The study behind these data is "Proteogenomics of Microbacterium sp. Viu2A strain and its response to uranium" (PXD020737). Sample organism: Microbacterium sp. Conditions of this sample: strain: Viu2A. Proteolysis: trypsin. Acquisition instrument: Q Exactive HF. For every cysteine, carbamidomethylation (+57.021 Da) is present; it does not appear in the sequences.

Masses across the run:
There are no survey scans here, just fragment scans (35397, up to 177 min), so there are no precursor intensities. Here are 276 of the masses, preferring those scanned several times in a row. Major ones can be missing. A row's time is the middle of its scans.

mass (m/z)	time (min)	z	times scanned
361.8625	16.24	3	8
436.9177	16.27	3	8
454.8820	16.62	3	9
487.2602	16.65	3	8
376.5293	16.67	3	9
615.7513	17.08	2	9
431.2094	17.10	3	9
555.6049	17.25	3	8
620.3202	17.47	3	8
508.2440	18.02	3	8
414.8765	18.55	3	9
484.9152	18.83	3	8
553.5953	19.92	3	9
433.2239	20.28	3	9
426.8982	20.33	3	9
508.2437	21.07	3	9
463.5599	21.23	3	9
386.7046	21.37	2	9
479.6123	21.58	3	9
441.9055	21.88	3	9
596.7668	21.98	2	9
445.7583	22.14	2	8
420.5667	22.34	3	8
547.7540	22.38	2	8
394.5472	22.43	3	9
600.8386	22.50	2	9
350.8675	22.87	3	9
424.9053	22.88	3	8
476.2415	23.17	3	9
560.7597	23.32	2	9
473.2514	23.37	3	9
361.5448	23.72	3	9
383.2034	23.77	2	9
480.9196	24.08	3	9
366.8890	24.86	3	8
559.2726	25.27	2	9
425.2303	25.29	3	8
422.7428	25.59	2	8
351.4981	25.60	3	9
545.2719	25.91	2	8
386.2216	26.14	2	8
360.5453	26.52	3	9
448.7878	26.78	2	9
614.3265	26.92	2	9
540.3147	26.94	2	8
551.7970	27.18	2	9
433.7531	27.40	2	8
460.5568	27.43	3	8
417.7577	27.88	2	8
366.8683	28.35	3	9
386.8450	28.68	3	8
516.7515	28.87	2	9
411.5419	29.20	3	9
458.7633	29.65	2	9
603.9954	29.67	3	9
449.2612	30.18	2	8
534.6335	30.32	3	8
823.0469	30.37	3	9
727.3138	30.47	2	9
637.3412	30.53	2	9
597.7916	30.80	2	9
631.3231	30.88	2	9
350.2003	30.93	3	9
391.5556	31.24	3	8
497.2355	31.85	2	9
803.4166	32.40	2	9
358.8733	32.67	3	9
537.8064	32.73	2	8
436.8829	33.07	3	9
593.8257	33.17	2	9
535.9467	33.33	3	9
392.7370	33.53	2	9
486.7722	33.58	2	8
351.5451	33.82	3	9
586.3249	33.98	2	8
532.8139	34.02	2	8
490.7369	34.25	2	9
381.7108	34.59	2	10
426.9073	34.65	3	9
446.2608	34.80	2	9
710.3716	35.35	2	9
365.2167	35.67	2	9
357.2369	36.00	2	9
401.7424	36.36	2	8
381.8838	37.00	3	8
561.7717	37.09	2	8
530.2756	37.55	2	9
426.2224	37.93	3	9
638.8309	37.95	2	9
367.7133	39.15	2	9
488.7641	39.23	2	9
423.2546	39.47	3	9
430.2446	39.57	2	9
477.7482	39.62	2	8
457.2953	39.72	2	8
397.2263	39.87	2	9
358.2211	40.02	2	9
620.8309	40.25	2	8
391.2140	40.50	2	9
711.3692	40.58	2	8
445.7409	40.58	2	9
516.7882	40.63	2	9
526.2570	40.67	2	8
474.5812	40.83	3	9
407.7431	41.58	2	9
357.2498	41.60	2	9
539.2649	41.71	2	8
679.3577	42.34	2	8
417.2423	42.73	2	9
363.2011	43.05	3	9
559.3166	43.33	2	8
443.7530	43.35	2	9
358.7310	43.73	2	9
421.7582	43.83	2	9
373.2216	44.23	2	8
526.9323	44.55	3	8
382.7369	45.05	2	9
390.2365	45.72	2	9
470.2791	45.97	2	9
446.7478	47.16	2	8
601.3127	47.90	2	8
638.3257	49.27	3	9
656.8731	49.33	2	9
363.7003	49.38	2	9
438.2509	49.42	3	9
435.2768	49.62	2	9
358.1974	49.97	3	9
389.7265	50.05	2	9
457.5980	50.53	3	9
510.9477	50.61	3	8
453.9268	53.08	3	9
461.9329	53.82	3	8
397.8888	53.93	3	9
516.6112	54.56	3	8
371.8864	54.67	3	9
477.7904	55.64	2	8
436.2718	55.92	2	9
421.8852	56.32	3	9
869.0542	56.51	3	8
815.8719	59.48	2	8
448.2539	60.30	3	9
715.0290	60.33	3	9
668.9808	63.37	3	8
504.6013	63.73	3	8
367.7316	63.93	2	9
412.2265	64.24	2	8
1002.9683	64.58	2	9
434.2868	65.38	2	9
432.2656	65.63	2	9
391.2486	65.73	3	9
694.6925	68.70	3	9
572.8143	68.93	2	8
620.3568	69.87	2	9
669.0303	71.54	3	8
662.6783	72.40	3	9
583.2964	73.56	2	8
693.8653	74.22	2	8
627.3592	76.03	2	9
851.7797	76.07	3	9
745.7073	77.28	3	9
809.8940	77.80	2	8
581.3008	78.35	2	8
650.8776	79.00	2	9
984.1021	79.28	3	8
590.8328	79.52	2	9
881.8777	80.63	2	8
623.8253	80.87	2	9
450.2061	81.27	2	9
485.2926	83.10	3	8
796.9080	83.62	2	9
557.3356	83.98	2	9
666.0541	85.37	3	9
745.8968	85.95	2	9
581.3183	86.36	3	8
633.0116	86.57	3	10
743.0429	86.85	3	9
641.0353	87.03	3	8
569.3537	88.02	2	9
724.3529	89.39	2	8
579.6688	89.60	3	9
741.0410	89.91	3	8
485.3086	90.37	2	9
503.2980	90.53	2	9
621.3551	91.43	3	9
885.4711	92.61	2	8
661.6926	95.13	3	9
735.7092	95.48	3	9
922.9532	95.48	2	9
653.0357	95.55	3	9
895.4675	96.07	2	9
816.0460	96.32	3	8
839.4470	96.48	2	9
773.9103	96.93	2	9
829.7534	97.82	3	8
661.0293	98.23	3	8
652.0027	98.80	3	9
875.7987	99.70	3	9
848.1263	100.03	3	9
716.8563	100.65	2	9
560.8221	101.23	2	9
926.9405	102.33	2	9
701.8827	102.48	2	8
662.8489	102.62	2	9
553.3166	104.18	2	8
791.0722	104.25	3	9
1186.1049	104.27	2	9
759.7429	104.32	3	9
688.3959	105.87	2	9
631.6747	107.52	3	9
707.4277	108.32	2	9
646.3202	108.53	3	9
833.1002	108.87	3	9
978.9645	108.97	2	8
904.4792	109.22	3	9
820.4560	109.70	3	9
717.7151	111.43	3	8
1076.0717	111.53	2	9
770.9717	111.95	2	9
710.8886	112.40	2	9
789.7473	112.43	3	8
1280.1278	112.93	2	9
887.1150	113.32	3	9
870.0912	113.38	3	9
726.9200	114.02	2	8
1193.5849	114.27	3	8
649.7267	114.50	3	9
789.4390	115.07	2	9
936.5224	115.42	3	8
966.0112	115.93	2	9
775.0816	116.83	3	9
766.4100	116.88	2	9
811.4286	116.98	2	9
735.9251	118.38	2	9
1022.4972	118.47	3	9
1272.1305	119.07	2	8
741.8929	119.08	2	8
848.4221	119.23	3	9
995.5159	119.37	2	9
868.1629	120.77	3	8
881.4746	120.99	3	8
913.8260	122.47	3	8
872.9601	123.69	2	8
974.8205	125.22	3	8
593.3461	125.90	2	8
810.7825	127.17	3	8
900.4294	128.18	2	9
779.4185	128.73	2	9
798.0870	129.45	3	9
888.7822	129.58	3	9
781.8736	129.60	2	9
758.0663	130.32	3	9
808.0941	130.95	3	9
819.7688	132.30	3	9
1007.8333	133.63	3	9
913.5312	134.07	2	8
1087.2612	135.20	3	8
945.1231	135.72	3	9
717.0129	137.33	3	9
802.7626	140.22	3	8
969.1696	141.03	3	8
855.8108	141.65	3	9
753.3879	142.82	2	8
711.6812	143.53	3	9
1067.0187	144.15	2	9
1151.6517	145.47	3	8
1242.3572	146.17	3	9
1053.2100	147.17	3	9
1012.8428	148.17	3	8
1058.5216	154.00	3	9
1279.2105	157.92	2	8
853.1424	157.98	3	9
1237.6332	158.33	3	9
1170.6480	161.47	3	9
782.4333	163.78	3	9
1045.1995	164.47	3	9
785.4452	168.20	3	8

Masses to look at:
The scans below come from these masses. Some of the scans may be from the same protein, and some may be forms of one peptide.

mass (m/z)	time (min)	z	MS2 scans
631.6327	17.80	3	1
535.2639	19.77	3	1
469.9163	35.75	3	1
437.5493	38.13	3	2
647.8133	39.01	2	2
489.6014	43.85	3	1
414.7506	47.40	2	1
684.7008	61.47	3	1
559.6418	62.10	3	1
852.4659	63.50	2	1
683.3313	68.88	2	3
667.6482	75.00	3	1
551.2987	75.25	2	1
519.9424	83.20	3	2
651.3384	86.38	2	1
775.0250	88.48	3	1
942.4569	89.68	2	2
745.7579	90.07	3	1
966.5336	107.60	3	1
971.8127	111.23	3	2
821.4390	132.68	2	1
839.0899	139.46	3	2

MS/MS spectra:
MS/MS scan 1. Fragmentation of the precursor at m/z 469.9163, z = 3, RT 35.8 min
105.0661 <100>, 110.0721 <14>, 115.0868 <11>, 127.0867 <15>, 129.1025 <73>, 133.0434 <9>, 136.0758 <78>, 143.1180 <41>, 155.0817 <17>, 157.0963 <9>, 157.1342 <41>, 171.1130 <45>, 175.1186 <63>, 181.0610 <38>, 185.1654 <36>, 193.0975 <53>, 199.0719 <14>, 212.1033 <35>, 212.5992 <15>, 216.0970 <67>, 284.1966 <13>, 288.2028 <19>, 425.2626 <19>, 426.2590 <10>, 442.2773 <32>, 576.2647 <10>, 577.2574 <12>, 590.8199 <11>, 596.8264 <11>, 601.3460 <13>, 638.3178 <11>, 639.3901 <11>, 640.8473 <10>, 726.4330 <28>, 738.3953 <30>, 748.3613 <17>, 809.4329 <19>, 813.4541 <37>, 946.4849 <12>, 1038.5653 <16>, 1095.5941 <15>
Fragment assignments:
mz,ion
175.12,y1 +R
288.20,y2 +L
425.26,y3 +H
639.39,y5 +TL
726.43,y6 +S
813.45,y7 +S
1038.57,y10 +GPA
1095.59,y11 +G
596.83,y12^2 +P
216.10,b2 +SQ
199.07,b2-NH3
212.10,int(PGG)
110.07,immonium H
Possible peptides:
1. SQPGGPASSTLHLR, 99%

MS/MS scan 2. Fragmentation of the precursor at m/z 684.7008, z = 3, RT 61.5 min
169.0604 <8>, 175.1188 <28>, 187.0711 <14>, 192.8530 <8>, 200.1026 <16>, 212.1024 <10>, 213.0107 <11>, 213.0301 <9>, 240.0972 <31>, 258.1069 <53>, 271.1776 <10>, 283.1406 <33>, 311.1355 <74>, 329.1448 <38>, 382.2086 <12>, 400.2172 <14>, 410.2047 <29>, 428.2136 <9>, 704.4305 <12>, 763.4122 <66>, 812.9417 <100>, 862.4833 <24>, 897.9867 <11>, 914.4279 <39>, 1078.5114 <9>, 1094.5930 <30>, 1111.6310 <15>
Fragment assignments:
mz,ion
175.12,y1 +R
1111.63,y10
763.41,y14^2
812.94,y15^2 +V
862.48,y16^2 +V
897.99,y17^2 +A
187.07,b2 +EG
258.11,b3 +A
329.14,b4 +A
428.21,b5 +V
1094.59,y10-NH3
169.06,b2-H2O
240.10,b3-H2O
311.14,b4-H2O
410.20,b5-H2O
400.22,a5
200.10,int(AQ)
Possible peptides:
1. EGAAVVSAQQPAEAAEVLRR, 90%

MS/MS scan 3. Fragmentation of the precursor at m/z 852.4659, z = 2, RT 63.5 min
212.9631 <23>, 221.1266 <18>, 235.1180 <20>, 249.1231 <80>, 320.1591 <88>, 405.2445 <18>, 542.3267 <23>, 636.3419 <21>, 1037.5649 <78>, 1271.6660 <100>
Fragment assignments:
mz,ion
542.33,y6
405.24,y9^2 +PGI
1037.56,y13
1271.67,y15 +PH
636.34,y15^2
249.12,b2 +TF
320.16,b3 +A
221.13,a2
235.12,int(PH)
Possible peptides:
1. TFAIPHGGGGPGIGPVAAK, 90%

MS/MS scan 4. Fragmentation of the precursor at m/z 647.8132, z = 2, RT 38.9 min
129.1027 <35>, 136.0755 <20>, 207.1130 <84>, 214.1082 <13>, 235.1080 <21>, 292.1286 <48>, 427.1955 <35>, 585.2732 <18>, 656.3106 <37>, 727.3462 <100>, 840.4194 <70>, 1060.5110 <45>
Fragment assignments:
mz,ion
585.27,y5
656.31,y6 +A
727.35,y7 +A
1060.51,y10 +GYI
235.11,b2 +SF
292.13,b3 +G
207.11,a2
136.08,immonium Y
Possible peptides:
1. SFGYIAASEHGR, 99%

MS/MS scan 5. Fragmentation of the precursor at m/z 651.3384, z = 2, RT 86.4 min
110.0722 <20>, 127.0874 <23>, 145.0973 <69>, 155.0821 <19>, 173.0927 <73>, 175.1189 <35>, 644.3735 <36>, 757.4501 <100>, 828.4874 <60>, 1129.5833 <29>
Fragment assignments:
mz,ion
175.12,y1 +R
644.37,y5
757.45,y6 +L
828.49,y7 +A
1129.58,y10 +DDA
173.09,b2 +AT
155.08,b2-H2O
145.10,a2
Possible peptides:
1. ATDDAALQDLLR, 90%

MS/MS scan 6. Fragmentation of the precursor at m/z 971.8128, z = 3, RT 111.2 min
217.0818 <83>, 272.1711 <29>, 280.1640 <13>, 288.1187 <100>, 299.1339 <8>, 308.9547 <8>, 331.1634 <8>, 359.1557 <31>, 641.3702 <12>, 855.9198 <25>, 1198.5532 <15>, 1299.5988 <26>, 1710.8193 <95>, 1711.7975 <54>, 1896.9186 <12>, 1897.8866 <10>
Fragment assignments:
mz,ion
272.17,y2 +PR
1198.55,y10
1299.60,y11 +T
1710.82,y15
855.92,y15^2
217.08,b2 +TD
288.12,b3 +A
359.16,b4 +A
331.16,a4
299.13,int(PNS)
Possible peptides:
1. TDAAPTVFTLWPNSLTGHEQTTSWPR, 90%

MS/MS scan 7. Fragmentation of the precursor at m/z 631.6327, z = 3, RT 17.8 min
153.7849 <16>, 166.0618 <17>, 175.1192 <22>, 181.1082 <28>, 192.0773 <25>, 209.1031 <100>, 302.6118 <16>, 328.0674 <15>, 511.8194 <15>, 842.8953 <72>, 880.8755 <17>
Fragment assignments:
mz,ion
175.12,y1 +R
842.90,y15^2
209.10,b2 +AH
181.11,a2
Possible peptides:
1. AHDGETVVSHDRVEGER, 60%

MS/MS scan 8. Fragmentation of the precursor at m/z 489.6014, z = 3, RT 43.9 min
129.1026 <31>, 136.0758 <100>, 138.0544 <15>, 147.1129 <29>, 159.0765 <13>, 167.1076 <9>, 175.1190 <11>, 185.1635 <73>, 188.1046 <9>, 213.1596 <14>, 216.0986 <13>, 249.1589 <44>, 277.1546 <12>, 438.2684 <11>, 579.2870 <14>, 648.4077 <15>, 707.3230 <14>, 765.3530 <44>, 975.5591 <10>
Fragment assignments:
mz,ion
147.11,y1 +K
438.27,y3 +YK
648.41,y5 +PI
975.56,y8 +PET
277.15,b2 +YL
129.10,y1-H2O
249.16,a2
188.10,int(NT-CO)
216.10,int(NT)
136.08,immonium Y
Possible peptides:
1. YLNTPETPIYKK, 85%
2. YLNTPETPLYKK, 5%
I/L variants: identical fragment masses.

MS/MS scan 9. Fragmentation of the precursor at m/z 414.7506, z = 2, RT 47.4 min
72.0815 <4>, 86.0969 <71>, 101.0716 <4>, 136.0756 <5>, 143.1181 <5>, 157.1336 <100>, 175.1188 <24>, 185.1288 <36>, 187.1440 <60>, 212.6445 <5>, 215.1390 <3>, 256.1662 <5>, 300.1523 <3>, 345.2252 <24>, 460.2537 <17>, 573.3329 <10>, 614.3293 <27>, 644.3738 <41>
Fragment assignments:
mz,ion
175.12,y1 +R
345.23,y3 +VA
460.25,y4 +D
573.33,y5 +L
644.37,y6 +A
185.13,b2 +AI
256.17,b3 +A
157.13,a2
72.08,immonium V
86.10,immonium L/I
Possible peptides:
1. AIALDVAR, 99%

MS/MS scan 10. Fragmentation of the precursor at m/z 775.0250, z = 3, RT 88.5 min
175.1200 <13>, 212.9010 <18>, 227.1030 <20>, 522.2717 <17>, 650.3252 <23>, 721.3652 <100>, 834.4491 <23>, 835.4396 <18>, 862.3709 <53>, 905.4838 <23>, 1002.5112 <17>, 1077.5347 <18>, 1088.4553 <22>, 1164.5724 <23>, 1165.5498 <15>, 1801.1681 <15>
Fragment assignments:
mz,ion
175.12,y1 +R
522.27,y4 +AFE
650.33,y5 +Q
721.37,y6 +A
834.45,y7 +I
905.48,y8 +A
1077.53,y10 +GD
1164.57,y11 +S
862.37,b7
1088.46,b9 +PE
1002.51,y9-H2O
227.10,int(PE)
Possible peptides:
1. TRDTWDSPEASGDAIAQAFER, 99%

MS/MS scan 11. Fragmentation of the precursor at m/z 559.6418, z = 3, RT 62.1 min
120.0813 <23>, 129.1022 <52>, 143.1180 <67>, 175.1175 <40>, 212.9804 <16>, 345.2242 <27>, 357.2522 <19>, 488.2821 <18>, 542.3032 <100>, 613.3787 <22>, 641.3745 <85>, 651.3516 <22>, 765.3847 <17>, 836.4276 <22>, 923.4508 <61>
Fragment assignments:
mz,ion
175.12,y1 +R
488.28,y4 +IAE
651.35,y5 +Y
765.38,y6 +N
836.43,y7 +A
923.45,y8 +S
542.30,b6
641.37,b7 +V
613.38,a7
Possible peptides:
1. RATAAAVLSANYIAER, 99%

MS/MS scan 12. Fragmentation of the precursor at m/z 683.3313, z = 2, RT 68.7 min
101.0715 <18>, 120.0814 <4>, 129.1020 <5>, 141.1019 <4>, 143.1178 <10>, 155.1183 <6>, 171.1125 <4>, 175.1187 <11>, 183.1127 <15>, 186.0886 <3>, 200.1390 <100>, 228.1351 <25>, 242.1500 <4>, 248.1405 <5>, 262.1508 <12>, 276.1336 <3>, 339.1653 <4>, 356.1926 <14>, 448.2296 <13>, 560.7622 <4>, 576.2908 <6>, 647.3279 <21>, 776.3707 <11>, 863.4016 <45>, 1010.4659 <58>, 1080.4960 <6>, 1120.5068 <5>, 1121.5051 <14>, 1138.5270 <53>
Fragment assignments:
mz,ion
175.12,y1 +R
262.15,y2 +S
448.23,y3 +W
576.29,y4 +Q
647.33,y5 +A
776.37,y6 +E
863.40,y7 +S
1010.47,y8 +F
1138.53,y9 +Q
228.14,b2 +NI
356.19,b3 +Q
1120.51,y9-H2O
1121.51,y9-NH3
560.76,y9-H2O^2
339.17,b3-NH3
200.14,a2
242.15,int(IQ)
248.14,int(QF-CO)
276.13,int(QF)
101.07,immonium Q
120.08,immonium F
Possible peptides:
1. NIQFSEAQWSR, 99%

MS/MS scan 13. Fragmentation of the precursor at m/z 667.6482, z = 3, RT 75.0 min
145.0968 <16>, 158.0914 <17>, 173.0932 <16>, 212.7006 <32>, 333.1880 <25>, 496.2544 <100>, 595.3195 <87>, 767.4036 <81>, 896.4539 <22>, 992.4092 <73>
Fragment assignments:
mz,ion
333.19,y3 +SAR
496.25,y4 +Y
595.32,y5 +V
767.40,y7 +TA
896.45,y8 +E
992.41,b10
158.09,y1-NH3
145.10,int(TA-CO)
173.09,int(TA)
Possible peptides:
1. GSDDGGREAFLETAVYSAR, 90%

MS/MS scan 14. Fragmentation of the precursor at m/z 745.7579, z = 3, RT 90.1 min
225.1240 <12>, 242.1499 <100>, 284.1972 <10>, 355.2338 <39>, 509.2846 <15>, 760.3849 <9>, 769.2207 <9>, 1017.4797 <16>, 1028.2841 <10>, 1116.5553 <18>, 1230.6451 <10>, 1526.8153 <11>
Fragment assignments:
mz,ion
509.28,y5
760.38,y7 +HN
1017.48,y10 +DAA
1116.56,y11 +V
1526.82,y15
242.15,b2 +LQ
355.23,b3 +L
225.12,b2-NH3
284.20,int(LLG)
Possible peptides:
1. LQLLGIAPTVIVDAAHNPHGAK, 90%

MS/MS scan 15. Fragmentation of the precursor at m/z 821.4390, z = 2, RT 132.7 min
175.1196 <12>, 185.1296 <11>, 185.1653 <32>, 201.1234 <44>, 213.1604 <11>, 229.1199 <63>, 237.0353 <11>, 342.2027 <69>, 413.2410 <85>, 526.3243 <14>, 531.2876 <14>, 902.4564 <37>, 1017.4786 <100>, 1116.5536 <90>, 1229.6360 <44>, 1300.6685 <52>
Fragment assignments:
mz,ion
175.12,y1 +R
531.29,y5
902.46,y8 +IEE
1017.48,y9 +D
1116.55,y10 +V
1229.64,y11 +L
1300.67,y12 +A
229.12,b2 +DL
342.20,b3 +L
413.24,b4 +A
526.32,b5 +L
201.12,a2
185.13,int(LA)
185.17,int(LV-CO)
213.16,int(LV)
Possible peptides:
1. DLLALVDIEEGELGR, 99%

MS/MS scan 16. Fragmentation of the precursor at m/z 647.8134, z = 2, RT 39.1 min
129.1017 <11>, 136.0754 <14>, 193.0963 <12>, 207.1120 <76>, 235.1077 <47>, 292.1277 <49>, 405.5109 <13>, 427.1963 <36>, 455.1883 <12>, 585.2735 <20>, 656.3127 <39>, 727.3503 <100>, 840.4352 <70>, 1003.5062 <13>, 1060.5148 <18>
The same precursor as scan 4 and at about the same time. Recurring here: scan 4's b2, b3, y5, y6, y7 and y10.
Fragment assignments:
mz,ion
585.27,y5
656.31,y6 +A
727.35,y7 +A
840.44,y8 +I
1003.51,y9 +Y
1060.51,y10 +G
235.11,b2 +SF
292.13,b3 +G
455.19,b4 +Y
207.11,a2
427.20,a4
136.08,immonium Y
Possible peptides:
1. SFGYIAASEHGR, 99%

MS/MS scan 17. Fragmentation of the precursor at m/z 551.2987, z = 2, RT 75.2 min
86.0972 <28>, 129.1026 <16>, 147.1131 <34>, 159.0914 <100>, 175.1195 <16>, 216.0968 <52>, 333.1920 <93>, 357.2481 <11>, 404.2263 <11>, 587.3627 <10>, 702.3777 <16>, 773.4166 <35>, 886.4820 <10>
Fragment assignments:
mz,ion
175.12,y1 +R
587.36,y5
702.38,y6 +D
773.42,y7 +A
886.48,y8 +I
216.10,b2 +TN
86.10,immonium L/I
Possible peptides:
1. TNIADIIGER, 99%

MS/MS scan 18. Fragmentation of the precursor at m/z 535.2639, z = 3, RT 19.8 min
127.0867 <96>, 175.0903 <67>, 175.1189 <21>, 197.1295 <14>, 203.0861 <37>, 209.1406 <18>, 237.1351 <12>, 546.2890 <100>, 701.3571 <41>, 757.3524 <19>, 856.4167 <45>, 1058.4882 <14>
Fragment assignments:
mz,ion
175.12,y1 +R
546.29,y4 +PHH
701.36,y11^2
203.09,b2 +AM
1058.49,b9
175.09,a2
Possible peptides:
1. AMVEQIRDDPHHR, 90%

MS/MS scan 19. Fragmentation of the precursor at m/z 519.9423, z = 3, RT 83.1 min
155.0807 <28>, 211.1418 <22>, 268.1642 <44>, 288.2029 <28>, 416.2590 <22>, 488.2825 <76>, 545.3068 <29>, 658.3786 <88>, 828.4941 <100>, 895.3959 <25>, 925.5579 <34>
Fragment assignments:
mz,ion
288.20,y2 +LR
488.28,y4 +AE
211.14,b2 +IP
Possible peptides:
1. IPSAASETEALAELR, 60%
Further peaks fit a co-eluting peptide: LPGLIELGAR (2+, m/z 519.82): b3 268.16, y4 416.26, y5 545.31, y8 828.49

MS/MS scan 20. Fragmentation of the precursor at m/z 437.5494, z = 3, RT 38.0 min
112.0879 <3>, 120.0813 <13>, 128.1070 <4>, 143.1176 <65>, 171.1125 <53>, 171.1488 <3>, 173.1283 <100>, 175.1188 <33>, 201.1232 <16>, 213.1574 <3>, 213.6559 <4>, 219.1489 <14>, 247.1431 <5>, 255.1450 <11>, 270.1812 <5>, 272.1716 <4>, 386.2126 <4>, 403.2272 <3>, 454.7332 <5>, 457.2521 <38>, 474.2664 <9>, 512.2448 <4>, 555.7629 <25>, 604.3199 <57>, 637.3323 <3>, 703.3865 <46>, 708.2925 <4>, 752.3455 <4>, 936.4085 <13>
Fragment assignments:
mz,ion
175.12,y1 +R
403.23,y3 +LD
474.27,y4 +A
637.33,y5 +Y
454.73,y7^2 +RD
512.24,y8^2 +D
555.76,y9^2 +S
201.12,b2 +SL
173.13,a2
112.09,immonium R-NH3
Possible peptides:
1. SLSDRDYALDR, 99%

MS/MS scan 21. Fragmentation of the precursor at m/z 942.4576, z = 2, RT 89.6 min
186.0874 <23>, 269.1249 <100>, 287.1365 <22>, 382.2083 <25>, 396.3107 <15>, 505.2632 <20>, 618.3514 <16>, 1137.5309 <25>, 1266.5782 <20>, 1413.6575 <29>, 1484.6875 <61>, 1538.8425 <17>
Fragment assignments:
mz,ion
505.26,y4
618.35,y5 +L
1137.53,y10
1413.66,y12 +FE
1484.69,y13 +A
186.09,b2 +NA
287.14,b3 +T
1266.58,b12
269.12,b3-H2O
382.21,b4-H2O
Possible peptides:
1. NATIAFEGEEFGLTEQK, 90%

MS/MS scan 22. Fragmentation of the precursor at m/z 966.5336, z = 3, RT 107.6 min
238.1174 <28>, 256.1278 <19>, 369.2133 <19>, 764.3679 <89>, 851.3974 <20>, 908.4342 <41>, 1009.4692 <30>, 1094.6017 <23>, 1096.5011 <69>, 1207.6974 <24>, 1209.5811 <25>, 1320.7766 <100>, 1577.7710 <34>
Fragment assignments:
mz,ion
764.37,y8
851.40,y9 +S
908.43,y10 +G
1009.47,y11 +T
1096.50,y12 +S
1209.58,y13 +I
1577.77,y17
1094.60,b10
1207.70,b11 +L
1320.78,b12 +L
238.12,int(PGT-H2O)
256.13,int(PGT)
369.21,int(LPGT)
Possible peptides:
1. LITHLSQSLTLLPGTLISTGSPGGAGYSR, 90%

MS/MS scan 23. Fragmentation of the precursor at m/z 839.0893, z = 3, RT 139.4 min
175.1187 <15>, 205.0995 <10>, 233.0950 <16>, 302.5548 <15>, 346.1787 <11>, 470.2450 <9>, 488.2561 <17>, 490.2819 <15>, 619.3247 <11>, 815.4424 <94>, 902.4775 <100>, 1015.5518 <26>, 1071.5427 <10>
Fragment assignments:
mz,ion
175.12,y1 +R
490.28,y4 +ALM
619.32,y5 +E
815.44,y7 +PV
902.48,y8 +S
1015.55,y9 +L
233.10,b2 +TM
346.18,b3 +L
488.26,b5 +AA
1071.54,b11
470.25,b5-H2O
205.10,a2
Possible peptides:
1. TMLAALGLDNAGADDALSPVEALMR, 90%

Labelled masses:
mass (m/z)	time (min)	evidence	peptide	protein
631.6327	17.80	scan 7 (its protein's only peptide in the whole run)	AHDGETVVSHDRVEGER (uncertain)	FAD-binding protein (A0AAD3ZY20), if the peptide is right (rests on one peptide)
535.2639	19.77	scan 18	AMVEQIRDDPHHR	Shikimate dehydrogenase (A0ACD4B4L0)
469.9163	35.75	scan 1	SQPGGPASSTLHLR	a variant or close relative of L-glutamate gamma-semialdehyde dehydrogenase (A0A4Y4B6J0)
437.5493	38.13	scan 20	SLSDRDYALDR	gcvP
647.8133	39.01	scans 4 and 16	SFGYIAASEHGR	gcvP
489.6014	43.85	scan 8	YLNTPETPIYKK	dnaG
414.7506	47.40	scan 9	AIALDVAR	gcvP
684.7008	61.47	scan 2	EGAAVVSAQQPAEAAEVLRR	tetrahydrofolate synthase (A0AAD3X5H5)
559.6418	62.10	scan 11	RATAAAVLSANYIAER	gcvP
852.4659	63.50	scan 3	TFAIPHGGGGPGIGPVAAK	gcvP
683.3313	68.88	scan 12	NIQFSEAQWSR	Fumarylacetoacetate hydrolase family protein (A0AAJ5V8H9)
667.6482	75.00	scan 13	GSDDGGREAFLETAVYSAR	L-glutamate gamma-semialdehyde dehydrogenase (A0A4Y4B6J0)
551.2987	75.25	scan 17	TNIADIIGER	dnaG
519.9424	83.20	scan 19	IPSAASETEALAELR (uncertain)	gcvP, if the peptide is right
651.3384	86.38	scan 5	ATDDAALQDLLR	L-glutamate gamma-semialdehyde dehydrogenase (A0A4Y4B6J0)
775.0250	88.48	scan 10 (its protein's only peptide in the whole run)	TRDTWDSPEASGDAIAQAFER	PAC2 family protein (A0AAJ5VEF4) (rests on one peptide)
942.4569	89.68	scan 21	NATIAFEGEEFGLTEQK	tetrahydrofolate synthase (A0AAD3X5H5)
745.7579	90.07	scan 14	LQLLGIAPTVIVDAAHNPHGAK	tetrahydrofolate synthase (A0AAD3X5H5)
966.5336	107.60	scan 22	LITHLSQSLTLLPGTLISTGSPGGAGYSR	Fumarylacetoacetate hydrolase family protein (A0AAJ5V8H9)
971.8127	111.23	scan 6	TDAAPTVFTLWPNSLTGHEQTTSWPR	Fumarylacetoacetate hydrolase family protein (A0AAJ5V8H9)
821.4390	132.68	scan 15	DLLALVDIEEGELGR	L-glutamate gamma-semialdehyde dehydrogenase (A0A4Y4B6J0)
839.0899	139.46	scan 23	TMLAALGLDNAGADDALSPVEALMR	gcvP

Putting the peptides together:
- Scans 1, 5, 13 and 15: 4 peptides of L-glutamate gamma-semialdehyde dehydrogenase (MLI01_22830, A0A4Y4B6J0, Microbacterium maritypicum) or of its close relatives.
- Scans 2, 14 and 21: 3 peptides of tetrahydrofolate synthase (F6W70_09865, A0AAD3X5H5, Microbacterium maritypicum). These scans cover residues 199-218, 224-240 and 309-330 of its 450 residues.
- Scans 3, 4, 9, 11, 16, 20 and 23: 6 peptides of Glycine dehydrogenase (decarboxylating) (gcvP, A0AAJ5SK22, Microbacterium maritypicum). These scans cover residues 36-60, 383-390, 472-483, 515-525, 730-748 and 805-820 of its 985 residues. Scan 19 may belong here too.
- Scans 6, 12 and 22: 3 peptides of Fumarylacetoacetate hydrolase family protein (PWF71_09760, A0AAJ5V8H9, Microbacterium maritypicum). These scans cover residues 99-124, 169-179 and 231-259 of its 289 residues.
- Scans 8 and 17: 2 peptides of DNA primase (dnaG, A0ACD4BBE6, Microbacterium maritypicum). These scans cover residues 16-25 and 229-240 of its 619 residues.